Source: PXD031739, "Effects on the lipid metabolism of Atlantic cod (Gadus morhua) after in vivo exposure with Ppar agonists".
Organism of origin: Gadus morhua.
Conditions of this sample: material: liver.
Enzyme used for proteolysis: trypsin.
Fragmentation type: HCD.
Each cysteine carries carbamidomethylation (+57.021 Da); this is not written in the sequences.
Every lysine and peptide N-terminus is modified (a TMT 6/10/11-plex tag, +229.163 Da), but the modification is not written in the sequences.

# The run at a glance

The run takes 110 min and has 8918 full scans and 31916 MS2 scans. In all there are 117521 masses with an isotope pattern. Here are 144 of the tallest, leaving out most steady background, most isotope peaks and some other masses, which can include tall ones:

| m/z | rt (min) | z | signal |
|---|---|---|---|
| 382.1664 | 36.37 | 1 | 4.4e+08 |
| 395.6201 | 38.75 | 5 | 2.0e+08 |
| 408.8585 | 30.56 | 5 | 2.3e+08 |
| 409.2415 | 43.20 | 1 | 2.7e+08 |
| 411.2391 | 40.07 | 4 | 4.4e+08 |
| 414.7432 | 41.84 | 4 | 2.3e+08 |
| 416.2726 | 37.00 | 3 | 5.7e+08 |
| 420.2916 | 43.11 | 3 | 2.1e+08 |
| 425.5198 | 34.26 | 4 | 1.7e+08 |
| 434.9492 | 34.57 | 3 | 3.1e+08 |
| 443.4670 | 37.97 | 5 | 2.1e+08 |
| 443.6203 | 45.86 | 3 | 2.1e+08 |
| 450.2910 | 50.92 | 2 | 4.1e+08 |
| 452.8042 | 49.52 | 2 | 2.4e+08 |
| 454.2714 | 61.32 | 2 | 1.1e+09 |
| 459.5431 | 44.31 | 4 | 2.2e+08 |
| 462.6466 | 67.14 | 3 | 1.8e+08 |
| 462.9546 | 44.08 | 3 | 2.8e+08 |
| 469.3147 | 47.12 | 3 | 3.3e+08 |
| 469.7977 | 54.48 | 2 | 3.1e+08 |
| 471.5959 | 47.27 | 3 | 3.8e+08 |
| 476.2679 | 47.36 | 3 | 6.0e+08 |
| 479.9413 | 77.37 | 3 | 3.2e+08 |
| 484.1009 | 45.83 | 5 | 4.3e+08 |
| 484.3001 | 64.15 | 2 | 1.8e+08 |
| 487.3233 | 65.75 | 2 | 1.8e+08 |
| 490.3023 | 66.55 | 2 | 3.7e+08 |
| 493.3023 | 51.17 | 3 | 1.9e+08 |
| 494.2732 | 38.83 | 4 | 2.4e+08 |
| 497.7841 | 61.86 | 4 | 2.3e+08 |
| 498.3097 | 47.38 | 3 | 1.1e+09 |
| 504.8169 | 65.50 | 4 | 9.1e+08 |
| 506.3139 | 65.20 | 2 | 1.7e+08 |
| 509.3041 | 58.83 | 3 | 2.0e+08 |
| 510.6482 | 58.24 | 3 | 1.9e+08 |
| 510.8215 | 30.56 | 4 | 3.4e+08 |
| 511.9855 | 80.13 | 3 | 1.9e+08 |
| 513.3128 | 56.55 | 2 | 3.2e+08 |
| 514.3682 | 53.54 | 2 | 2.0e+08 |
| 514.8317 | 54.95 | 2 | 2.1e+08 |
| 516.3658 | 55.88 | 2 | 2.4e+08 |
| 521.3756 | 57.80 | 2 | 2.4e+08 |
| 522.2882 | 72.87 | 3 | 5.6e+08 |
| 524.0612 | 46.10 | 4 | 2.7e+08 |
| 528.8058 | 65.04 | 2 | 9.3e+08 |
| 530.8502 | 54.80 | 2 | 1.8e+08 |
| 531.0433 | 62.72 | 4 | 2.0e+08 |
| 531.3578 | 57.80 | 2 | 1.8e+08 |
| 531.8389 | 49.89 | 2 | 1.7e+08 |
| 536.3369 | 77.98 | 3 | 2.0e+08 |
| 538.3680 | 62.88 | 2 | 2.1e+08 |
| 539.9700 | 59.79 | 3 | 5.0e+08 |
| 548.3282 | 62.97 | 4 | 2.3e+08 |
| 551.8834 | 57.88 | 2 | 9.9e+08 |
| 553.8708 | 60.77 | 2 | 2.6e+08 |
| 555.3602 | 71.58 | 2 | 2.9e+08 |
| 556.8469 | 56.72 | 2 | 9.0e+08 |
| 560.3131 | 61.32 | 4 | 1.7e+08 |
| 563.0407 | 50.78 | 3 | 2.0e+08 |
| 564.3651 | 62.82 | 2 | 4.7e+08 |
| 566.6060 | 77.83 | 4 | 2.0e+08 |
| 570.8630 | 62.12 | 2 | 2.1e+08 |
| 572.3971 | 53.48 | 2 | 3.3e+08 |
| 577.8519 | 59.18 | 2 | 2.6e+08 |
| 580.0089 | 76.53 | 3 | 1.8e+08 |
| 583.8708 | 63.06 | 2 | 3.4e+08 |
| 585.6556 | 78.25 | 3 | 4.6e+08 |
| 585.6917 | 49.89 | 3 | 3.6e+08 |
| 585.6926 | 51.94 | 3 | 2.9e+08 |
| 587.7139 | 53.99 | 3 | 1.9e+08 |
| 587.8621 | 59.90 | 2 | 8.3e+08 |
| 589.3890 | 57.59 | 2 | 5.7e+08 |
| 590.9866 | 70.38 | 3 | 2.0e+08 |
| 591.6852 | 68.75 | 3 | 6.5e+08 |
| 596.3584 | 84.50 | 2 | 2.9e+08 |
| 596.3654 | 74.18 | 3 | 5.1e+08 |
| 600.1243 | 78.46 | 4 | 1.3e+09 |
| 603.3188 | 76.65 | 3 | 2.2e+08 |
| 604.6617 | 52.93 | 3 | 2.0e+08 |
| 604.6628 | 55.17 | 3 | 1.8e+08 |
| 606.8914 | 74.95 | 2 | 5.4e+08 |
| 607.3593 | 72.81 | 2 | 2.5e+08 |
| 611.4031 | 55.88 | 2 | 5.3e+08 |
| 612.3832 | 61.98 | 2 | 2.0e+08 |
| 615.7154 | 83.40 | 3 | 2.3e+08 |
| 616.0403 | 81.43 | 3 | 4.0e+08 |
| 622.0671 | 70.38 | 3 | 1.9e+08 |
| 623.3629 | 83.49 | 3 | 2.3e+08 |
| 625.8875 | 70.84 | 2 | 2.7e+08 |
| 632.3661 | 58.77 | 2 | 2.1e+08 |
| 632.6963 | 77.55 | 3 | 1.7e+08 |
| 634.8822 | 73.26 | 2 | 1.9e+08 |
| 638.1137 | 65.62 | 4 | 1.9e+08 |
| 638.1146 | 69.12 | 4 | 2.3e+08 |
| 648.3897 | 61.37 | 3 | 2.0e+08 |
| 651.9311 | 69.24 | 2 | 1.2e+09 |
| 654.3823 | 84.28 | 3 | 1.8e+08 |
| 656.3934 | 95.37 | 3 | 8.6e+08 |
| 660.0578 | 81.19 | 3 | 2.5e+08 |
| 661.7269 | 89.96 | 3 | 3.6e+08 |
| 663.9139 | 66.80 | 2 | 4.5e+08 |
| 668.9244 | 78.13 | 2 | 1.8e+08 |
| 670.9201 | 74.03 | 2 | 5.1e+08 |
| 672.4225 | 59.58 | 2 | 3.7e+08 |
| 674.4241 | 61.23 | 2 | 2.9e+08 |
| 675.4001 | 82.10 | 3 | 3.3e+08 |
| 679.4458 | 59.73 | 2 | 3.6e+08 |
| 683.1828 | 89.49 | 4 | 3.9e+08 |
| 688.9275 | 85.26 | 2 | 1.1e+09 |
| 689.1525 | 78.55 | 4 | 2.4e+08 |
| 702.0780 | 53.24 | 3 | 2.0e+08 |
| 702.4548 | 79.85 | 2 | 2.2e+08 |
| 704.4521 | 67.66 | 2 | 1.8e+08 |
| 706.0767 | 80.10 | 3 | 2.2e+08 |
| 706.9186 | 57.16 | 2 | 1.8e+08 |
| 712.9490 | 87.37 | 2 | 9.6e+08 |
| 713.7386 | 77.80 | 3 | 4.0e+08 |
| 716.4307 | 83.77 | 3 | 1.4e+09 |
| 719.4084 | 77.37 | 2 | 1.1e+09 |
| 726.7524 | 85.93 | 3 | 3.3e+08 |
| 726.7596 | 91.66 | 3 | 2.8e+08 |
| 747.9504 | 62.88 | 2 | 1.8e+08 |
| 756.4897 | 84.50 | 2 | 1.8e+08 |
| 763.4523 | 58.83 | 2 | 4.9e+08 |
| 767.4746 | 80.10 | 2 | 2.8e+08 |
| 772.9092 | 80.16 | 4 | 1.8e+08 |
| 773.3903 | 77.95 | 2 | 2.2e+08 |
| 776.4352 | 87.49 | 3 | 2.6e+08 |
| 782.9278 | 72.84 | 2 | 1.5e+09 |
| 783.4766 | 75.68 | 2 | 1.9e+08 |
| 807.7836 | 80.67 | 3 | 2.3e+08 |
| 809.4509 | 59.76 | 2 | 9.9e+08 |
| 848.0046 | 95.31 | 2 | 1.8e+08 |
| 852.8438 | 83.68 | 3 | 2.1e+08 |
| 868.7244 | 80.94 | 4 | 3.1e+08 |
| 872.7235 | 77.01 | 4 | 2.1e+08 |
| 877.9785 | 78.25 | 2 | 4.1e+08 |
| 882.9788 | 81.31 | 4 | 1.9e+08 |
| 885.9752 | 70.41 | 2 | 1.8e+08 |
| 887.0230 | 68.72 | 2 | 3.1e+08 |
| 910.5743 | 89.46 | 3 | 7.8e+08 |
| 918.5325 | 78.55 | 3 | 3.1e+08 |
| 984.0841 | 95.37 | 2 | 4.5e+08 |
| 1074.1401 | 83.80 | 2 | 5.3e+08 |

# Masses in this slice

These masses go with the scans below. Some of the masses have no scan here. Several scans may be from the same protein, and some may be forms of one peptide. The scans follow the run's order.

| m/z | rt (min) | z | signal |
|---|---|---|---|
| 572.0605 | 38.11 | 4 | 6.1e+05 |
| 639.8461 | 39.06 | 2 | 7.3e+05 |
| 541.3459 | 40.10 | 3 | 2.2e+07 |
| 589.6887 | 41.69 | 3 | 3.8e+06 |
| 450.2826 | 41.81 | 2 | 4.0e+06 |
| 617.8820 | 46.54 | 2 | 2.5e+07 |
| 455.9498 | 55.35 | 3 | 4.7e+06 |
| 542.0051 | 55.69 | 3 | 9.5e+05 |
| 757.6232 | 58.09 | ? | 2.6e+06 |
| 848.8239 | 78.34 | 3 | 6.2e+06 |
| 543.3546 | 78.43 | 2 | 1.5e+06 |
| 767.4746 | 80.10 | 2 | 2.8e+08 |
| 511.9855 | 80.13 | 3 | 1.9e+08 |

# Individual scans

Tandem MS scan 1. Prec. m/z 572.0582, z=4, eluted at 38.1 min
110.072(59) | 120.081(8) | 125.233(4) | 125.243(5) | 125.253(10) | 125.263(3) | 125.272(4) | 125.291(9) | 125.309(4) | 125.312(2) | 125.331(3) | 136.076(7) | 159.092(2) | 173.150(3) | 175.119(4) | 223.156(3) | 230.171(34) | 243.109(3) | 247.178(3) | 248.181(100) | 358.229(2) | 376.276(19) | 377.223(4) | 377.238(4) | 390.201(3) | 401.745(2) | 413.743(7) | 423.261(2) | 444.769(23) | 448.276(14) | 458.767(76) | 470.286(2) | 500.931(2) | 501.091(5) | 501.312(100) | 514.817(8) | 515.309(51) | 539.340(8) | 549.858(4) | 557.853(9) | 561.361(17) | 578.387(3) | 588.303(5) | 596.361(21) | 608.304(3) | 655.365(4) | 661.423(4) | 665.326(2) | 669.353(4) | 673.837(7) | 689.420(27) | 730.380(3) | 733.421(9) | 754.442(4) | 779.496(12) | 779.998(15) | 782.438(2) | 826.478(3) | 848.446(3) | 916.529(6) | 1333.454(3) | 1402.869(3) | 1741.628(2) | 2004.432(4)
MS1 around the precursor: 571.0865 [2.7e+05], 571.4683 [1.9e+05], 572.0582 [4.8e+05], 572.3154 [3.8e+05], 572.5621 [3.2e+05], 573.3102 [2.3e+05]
Top hit: FAIQHINQQQDHGYK - high, 99%
Protein: Alpha-2-HS-glycoprotein-like (LOC115555905, A0A8C5B6B0)
What each peak is:
376.276	y1 +K
539.340	y2 +Y
596.361	y3 +G
733.421	y4 +H
848.446	y5 +D
673.837	y9++
730.380	y10++ +I
377.238	b1 +F
448.276	b2 +A
561.361	b3 +I
689.420	b4 +Q
826.478	b5 +H
413.743	b5++
470.286	b6++ +I
655.365	b9++ +NQQ
608.304	y8-NH3++
665.326	y9-NH3++
661.423	a4
110.072	H immonium
120.081	F immonium
136.076	Y immonium
230.171	tag ion

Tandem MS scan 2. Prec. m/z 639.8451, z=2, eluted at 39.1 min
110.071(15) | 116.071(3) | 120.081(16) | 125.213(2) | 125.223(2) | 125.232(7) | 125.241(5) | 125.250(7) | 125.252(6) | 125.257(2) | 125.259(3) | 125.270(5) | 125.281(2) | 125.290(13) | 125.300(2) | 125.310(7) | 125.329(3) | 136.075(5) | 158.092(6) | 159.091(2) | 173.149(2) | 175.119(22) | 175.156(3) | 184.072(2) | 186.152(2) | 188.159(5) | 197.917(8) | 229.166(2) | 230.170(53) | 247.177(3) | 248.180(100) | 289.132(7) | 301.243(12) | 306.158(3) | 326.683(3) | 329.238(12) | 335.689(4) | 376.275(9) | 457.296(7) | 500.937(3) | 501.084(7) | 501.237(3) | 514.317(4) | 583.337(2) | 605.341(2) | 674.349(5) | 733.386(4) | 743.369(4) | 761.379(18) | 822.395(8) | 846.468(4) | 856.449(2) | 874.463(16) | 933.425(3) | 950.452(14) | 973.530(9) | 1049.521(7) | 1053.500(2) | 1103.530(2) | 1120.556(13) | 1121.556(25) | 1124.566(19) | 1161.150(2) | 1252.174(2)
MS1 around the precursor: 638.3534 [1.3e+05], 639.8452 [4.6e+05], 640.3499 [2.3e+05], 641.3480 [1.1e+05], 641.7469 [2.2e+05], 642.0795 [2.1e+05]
Top hit: VQGCSIVMR - high, 99%
Protein: Alpha-2-HS-glycoprotein-like (LOC115555905, A0A8C5B6B0)
What each peak is:
175.119	y1 +R
306.158	y2 +M
605.341	y5 +SIV
822.395	y7 +GC
950.452	y8 +Q
329.238	b1 +V
457.296	b2 +Q
514.317	b3 +G
674.349	b4 +C
761.379	b5 +S
874.463	b6 +I
973.530	b7 +V
158.092	y1-NH3
289.132	y2-NH3
933.425	y8-NH3
743.369	b5-H2O
856.449	b6-H2O
301.243	a1
733.386	a5
846.468	a6
230.170	tag ion

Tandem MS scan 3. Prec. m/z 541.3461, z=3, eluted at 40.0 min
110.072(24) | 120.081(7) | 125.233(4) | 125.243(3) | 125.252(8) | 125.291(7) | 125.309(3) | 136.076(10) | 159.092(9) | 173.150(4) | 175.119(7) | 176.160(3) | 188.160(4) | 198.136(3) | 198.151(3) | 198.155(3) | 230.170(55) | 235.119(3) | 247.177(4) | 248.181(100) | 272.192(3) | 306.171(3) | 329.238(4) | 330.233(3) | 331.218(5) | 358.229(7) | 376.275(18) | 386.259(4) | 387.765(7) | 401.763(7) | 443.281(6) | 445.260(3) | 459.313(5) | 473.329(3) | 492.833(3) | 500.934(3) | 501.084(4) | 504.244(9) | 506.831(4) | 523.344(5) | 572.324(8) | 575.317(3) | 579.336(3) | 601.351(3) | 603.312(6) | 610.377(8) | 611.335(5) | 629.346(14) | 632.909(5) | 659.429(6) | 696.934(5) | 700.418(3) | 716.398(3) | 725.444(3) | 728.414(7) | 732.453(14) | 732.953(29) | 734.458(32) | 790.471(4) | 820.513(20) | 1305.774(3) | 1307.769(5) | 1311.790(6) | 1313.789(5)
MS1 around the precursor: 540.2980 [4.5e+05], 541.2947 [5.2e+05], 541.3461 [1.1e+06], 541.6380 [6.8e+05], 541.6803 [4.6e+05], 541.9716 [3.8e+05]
Top hit: QSKPLSFK - high, 99%
Protein: peptidylprolyl isomerase (fkbp3, A0A8C4ZI74)
What each peak is:
376.275	y1 +K
523.344	y2 +F
610.377	y3 +S
820.513	y5 +PL
632.909	y7++ +SK
358.229	b1 +Q
445.260	b2 +S
401.763	b3++ +K
506.831	b5++ +PL
330.233	a1
120.081	F immonium
230.170	tag ion

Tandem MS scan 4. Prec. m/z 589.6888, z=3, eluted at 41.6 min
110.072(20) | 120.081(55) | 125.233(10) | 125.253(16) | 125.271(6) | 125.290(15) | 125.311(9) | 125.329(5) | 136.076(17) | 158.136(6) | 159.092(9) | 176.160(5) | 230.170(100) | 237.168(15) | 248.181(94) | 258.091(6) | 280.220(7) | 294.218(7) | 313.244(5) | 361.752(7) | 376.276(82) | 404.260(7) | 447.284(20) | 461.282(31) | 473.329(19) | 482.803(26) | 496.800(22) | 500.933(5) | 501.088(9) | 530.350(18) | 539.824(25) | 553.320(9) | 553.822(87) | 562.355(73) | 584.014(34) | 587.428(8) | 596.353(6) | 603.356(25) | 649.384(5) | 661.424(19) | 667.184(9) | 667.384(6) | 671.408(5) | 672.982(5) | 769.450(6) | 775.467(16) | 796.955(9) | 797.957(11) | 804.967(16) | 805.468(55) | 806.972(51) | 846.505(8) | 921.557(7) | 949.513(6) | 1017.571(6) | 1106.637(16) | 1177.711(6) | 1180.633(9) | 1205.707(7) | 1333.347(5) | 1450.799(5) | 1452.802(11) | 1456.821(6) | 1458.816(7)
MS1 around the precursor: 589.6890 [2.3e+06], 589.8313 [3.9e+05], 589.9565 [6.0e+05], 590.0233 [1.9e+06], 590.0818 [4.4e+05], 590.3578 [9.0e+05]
Top hit: KYGNANVWK - high, 99%
Protein: Serine/threonine-protein phosphatase (PPP2CA, A0A8C5C0J6)
What each peak is:
376.276	y1 +K
562.355	y2 +W
661.424	y3 +V
775.467	y4 +N
846.505	y5 +A
1017.571	y7 +GN
1180.633	y8 +Y
587.428	b1 +K
294.218	b1++
404.260	b3++ +YG
921.557	b4 +N
461.282	b4++
496.800	b5++ +A
1106.637	b6 +N
553.822	b6++
1205.707	b7 +V
603.356	b7++
1177.711	a7
584.014	precursor-NH3+++
136.076	Y immonium
159.092	W immonium
230.170	tag ion

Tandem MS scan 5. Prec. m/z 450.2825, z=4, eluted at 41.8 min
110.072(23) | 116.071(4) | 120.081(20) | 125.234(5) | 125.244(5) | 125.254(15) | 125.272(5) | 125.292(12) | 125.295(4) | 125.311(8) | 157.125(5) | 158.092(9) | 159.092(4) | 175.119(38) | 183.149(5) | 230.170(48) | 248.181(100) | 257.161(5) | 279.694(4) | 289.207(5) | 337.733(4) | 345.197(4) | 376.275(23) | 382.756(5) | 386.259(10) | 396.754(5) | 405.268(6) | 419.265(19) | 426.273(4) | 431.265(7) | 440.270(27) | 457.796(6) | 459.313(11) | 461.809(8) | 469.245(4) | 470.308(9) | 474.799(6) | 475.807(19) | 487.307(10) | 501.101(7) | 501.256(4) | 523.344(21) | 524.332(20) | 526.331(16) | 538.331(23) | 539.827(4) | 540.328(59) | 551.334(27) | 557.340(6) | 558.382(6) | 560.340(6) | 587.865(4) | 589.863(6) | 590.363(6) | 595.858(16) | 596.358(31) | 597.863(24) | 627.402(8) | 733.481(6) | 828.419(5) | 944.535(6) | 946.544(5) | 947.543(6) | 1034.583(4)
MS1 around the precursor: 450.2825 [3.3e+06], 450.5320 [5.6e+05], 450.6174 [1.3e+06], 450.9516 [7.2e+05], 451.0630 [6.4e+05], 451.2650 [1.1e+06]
Top hit: no confident match

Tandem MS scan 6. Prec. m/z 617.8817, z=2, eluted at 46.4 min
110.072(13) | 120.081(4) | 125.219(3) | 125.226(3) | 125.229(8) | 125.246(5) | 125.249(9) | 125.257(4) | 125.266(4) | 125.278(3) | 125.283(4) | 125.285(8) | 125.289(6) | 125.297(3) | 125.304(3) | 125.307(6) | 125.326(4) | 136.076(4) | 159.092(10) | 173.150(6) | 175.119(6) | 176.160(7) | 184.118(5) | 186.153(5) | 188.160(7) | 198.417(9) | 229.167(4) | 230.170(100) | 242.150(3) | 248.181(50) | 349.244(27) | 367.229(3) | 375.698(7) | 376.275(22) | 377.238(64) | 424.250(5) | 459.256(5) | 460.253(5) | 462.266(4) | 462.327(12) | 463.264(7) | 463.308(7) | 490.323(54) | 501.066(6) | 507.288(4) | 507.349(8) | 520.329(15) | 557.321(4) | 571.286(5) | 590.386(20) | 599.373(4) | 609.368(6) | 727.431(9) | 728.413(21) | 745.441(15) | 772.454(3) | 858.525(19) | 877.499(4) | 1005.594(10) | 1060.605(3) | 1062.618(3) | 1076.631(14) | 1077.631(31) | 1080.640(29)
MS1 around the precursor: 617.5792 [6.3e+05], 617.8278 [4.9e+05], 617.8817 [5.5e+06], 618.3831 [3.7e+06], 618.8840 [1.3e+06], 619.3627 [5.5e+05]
Top hit: FLQPGSK - low, 55%
Protein: glutathione transferase (LOC115559880, A0A8C5CS68), if the peptide is right
What each peak is:
376.275	y1 +K
463.308	y2 +S
520.329	y3 +G
745.441	y5 +QP
858.525	y6 +L
377.238	b1 +F
490.323	b2 +L
772.454	b5 +QPG
599.373	y4-H2O
727.431	y5-H2O
728.413	y5-NH3
349.244	a1
462.327	a2
590.386	a3
609.368	precursor-NH3++
120.081	F immonium
230.170	tag ion

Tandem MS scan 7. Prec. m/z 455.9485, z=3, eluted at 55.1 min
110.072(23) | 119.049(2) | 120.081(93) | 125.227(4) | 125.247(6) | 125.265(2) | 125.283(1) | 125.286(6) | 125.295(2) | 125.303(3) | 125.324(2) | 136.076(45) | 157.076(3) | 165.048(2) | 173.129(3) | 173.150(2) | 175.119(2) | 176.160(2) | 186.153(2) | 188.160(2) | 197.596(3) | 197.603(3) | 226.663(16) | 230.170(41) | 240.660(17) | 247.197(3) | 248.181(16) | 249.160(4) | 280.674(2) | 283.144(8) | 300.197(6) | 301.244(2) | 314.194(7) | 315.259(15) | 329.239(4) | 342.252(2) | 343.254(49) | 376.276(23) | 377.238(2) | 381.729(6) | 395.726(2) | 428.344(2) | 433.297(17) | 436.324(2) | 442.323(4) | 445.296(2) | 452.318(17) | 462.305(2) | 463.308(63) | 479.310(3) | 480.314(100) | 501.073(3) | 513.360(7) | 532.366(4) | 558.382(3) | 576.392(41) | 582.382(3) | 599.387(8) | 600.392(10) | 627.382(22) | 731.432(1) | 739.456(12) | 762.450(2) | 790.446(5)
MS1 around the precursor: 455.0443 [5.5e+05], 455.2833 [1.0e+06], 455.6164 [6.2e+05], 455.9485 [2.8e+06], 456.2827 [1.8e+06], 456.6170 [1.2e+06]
Top hit: LHFYLSK - high, 99%
Protein: Si:dkey-98f17.5 (si:dkey-98f17.5, A0A8C4ZIG4)
What each peak is:
376.276	y1 +K
463.308	y2 +S
576.392	y3 +L
739.456	y4 +Y
343.254	b1 +L
480.314	b2 +H
240.660	b2++
627.382	b3 +F
314.194	b3++
790.446	b4 +Y
395.726	b4++
445.296	y2-H2O
558.382	y3-H2O
462.305	b2-H2O
315.259	a1
452.318	a2
599.387	a3
762.450	a4
110.072	H immonium
120.081	F immonium
136.076	Y immonium
230.170	tag ion

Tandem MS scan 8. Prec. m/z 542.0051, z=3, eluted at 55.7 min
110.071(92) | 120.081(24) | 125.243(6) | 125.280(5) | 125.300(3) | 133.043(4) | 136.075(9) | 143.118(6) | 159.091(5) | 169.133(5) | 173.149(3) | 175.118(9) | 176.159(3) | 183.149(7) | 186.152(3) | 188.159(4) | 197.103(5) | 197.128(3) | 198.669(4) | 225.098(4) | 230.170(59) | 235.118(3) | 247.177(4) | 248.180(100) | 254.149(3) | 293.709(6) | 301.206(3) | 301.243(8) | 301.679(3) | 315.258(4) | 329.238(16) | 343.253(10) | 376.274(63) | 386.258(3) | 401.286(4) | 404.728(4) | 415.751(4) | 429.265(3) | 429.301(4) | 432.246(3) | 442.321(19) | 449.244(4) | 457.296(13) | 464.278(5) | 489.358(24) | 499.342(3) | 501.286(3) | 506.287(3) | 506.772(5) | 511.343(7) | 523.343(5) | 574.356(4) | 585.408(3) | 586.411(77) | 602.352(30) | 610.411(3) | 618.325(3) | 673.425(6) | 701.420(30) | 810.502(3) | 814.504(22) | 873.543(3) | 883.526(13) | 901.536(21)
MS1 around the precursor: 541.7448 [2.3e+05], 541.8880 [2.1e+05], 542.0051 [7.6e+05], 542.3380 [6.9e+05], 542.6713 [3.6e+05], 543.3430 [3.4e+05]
Top hit: VICVLSHPIK - high, 99%
Protein: Rab GDP dissociation inhibitor (A0A8C5C7D8)
What each peak is:
376.274	y1 +K
489.358	y2 +I
586.411	y3 +P
293.709	y3++
810.502	y5 +SH
329.238	b1 +V
442.321	b2 +I
602.352	b3 +C
701.420	b4 +V
814.504	b5 +L
901.536	b6 +S
883.526	b6-H2O
301.243	a1
574.356	a3
673.425	a4
873.543	a6
197.103	int(SH-CO)
225.098	int(SH)
235.118	int(HP)
110.071	H immonium
133.043	C(cam) immonium
230.170	tag ion

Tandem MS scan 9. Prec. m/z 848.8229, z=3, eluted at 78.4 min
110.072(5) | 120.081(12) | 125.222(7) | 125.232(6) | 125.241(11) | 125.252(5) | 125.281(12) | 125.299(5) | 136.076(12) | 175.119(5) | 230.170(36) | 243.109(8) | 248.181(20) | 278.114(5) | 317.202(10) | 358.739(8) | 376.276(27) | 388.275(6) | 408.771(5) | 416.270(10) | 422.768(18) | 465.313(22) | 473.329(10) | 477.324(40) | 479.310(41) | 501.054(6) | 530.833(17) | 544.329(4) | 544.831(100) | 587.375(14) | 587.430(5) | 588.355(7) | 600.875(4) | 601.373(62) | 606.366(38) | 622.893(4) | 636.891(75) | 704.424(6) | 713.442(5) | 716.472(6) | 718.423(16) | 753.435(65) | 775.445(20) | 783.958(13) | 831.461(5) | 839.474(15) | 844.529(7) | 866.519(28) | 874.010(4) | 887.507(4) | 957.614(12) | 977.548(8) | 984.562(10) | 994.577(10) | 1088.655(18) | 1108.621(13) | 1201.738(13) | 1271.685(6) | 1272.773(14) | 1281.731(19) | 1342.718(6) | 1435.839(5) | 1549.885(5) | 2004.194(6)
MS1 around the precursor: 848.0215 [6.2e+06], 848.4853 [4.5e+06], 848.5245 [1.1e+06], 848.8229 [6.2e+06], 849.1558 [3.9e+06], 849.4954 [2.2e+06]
Top hit: KEQLMIAYNQLFETK picked at isotope +1 - high, 99%
Protein: peptidylprolyl isomerase (fkbp3, A0A8C4ZI74)
What each peak is:
376.276	y1 +K
477.324	y2 +T
606.366	y3 +E
753.435	y4 +F
866.519	y5 +L
994.577	y6 +Q
1108.621	y7 +N
1271.685	y8 +Y
1342.718	y9 +A
587.430	b1 +K
716.472	b2 +E
358.739	b2++
844.529	b3 +Q
422.768	b3++
957.614	b4 +L
479.310	b4++
1088.655	b5 +M
544.831	b5++
1201.738	b6 +I
601.373	b6++
1272.773	b7 +A
636.891	b7++
1435.839	b8 +Y
718.423	b8++
1549.885	b9 +N
775.445	b9++
839.474	b10++ +Q
588.355	y3-H2O
977.548	y6-NH3
887.507	b11-NH3++
243.109	int(NQ)
278.114	int(YN)
120.081	F immonium
136.076	Y immonium
230.170	tag ion

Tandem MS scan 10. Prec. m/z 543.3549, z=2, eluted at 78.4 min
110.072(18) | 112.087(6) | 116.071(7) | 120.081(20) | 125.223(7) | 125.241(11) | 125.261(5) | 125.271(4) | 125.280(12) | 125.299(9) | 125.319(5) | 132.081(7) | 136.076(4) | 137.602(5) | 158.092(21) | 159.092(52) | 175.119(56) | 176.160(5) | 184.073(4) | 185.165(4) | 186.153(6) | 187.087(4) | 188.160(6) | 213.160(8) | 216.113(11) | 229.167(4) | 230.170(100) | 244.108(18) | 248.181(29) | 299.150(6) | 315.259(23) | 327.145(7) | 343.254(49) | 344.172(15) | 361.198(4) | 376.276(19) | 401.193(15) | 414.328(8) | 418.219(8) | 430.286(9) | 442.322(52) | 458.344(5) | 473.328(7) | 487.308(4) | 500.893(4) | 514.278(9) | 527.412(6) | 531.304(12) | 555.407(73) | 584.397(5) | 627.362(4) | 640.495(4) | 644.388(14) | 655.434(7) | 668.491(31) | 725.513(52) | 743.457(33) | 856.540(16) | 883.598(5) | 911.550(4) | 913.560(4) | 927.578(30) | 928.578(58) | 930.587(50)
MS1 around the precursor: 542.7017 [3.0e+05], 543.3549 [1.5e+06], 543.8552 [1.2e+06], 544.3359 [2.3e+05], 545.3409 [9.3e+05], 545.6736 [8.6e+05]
Top hit: LVLLGWR - fairly high, 95%
Protein: AIG1-type G domain-containing protein (A0A8C5AID2)
What each peak is:
175.119	y1 +R
361.198	y2 +W
418.219	y3 +G
531.304	y4 +L
644.388	y5 +L
743.457	y6 +V
343.254	b1 +L
442.322	b2 +V
555.407	b3 +L
668.491	b4 +L
725.513	b5 +G
158.092	y1-NH3
344.172	y2-NH3
401.193	y3-NH3
514.278	y4-NH3
627.362	y5-NH3
315.259	a1
414.328	a2
527.412	a3
640.495	a4
185.165	int(VL-CO)
213.160	int(VL)
216.113	int(GW-CO)
244.108	int(GW)
112.087	R-NH3 immonium
159.092	W immonium
230.170	tag ion

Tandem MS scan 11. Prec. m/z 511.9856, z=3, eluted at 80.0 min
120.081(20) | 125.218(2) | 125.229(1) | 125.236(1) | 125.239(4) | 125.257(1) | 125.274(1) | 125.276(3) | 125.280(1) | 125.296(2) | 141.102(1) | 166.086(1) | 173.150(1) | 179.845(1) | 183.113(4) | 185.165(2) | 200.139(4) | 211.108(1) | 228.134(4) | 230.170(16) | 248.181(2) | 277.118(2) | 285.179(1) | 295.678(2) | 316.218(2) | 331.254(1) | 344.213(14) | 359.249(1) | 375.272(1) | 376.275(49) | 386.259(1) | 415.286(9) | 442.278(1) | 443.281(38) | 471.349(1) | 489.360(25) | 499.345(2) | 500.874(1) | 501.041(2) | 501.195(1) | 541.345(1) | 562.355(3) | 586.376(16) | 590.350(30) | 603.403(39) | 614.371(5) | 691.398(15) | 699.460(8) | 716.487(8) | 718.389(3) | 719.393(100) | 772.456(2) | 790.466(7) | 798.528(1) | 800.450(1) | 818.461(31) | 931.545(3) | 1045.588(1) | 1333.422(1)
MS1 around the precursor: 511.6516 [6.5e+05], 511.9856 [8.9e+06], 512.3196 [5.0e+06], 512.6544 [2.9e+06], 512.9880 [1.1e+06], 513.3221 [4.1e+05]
Top hit: NVFEVLNLK - high, 99%
Protein: glutathione transferase (LOC115559880, A0A8C5CS68)
What each peak is:
376.275	y1 +K
489.360	y2 +L
603.403	y3 +N
716.487	y4 +L
344.213	b1 +N
443.281	b2 +V
590.350	b3 +F
719.393	b4 +E
818.461	b5 +V
931.545	b6 +L
1045.588	b7 +N
359.249	y1-NH3
471.349	y2-H2O
586.376	y3-NH3
699.460	y4-NH3
798.528	y5-NH3
800.450	b5-H2O
316.218	a1
415.286	a2
562.355	a3
691.398	a4
790.466	a5
200.139	int(LN-CO)
228.134	int(LN)
277.118	int(FE)
120.081	F immonium
230.170	tag ion

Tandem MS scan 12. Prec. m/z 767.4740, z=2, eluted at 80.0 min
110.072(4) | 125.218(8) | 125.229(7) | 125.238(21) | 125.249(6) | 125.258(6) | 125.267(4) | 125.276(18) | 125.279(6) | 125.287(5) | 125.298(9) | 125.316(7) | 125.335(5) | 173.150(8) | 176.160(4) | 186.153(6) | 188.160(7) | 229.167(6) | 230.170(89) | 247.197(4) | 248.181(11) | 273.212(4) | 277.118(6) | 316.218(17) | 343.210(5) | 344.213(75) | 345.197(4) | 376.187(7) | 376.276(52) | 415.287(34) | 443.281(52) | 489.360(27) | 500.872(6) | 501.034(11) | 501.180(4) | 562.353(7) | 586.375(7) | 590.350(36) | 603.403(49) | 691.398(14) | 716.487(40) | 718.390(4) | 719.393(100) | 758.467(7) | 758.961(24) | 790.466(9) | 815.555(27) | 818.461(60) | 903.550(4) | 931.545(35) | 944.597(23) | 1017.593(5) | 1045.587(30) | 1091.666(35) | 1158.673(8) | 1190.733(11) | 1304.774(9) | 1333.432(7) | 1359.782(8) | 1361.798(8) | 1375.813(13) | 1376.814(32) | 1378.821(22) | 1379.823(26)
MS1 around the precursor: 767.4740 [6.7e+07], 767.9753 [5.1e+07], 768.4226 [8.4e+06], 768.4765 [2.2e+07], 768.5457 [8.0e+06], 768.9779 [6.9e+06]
Same neutral mass as scan 11, in a different charge state and at about the same time. The peaks in common include scan 11's b4, b5, b6, b7, y1, y2, y3 and y4.
Top hit: NVFEVLNLK - high, 99%
Protein: glutathione transferase (LOC115559880, A0A8C5CS68)
What each peak is:
376.276	y1 +K
489.360	y2 +L
603.403	y3 +N
716.487	y4 +L
815.555	y5 +V
944.597	y6 +E
1091.666	y7 +F
1190.733	y8 +V
344.213	b1 +N
443.281	b2 +V
590.350	b3 +F
719.393	b4 +E
818.461	b5 +V
931.545	b6 +L
1045.587	b7 +N
1158.673	b8 +L
586.375	y3-NH3
316.218	a1
415.287	a2
562.353	a3
691.398	a4
790.466	a5
903.550	a6
1017.593	a7
758.467	precursor-H2O++
758.961	precursor-NH3++
277.118	int(FE)
376.187	int(VFE)
230.170	tag ion

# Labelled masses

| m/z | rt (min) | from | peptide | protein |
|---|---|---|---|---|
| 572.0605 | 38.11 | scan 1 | FAIQHINQQQDHGYK | Alpha-2-HS-glycoprotein-like (A0A8C5B6B0) |
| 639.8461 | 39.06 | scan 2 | VQGCSIVMR | Alpha-2-HS-glycoprotein-like (A0A8C5B6B0) |
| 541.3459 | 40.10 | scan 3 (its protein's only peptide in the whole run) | QSKPLSFK | fkbp3 (rests on one peptide) |
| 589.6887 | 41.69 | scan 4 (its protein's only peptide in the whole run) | KYGNANVWK | PPP2CA (rests on one peptide) |
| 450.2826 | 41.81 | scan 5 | no label | - |
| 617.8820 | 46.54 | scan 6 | FLQPGSK (uncertain) | glutathione transferase (A0A8C5CS68), if the peptide is right |
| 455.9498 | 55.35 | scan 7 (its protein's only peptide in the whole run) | LHFYLSK | si:dkey-98f17.5 (rests on one peptide) |
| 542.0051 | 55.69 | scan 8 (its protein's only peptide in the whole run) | VICVLSHPIK | Rab GDP dissociation inhibitor (A0A8C5C7D8) (rests on one peptide) |
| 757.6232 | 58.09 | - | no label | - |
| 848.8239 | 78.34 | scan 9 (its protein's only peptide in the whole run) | KEQLMIAYNQLFETK picked at isotope +1 | fkbp3 (rests on one peptide) |
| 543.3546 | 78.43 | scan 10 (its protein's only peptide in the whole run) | LVLLGWR | AIG1-type G domain-containing protein (A0A8C5AID2) (rests on one peptide) |
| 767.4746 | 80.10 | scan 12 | NVFEVLNLK | glutathione transferase (A0A8C5CS68) |
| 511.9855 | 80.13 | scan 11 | NVFEVLNLK | glutathione transferase (A0A8C5CS68) |

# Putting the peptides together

- Scans 1 and 2: 2 peptides of Alpha-2-HS-glycoprotein-like (LOC115555905, A0A8C5B6B0). These scans cover residues 38-52 and 67-75 of its 297 residues.
- Scans 3 and 9: 2 peptides of peptidylprolyl isomerase (fkbp3, A0A8C4ZI74). These scans cover residues 55-69 and 156-163 of its 222 residues.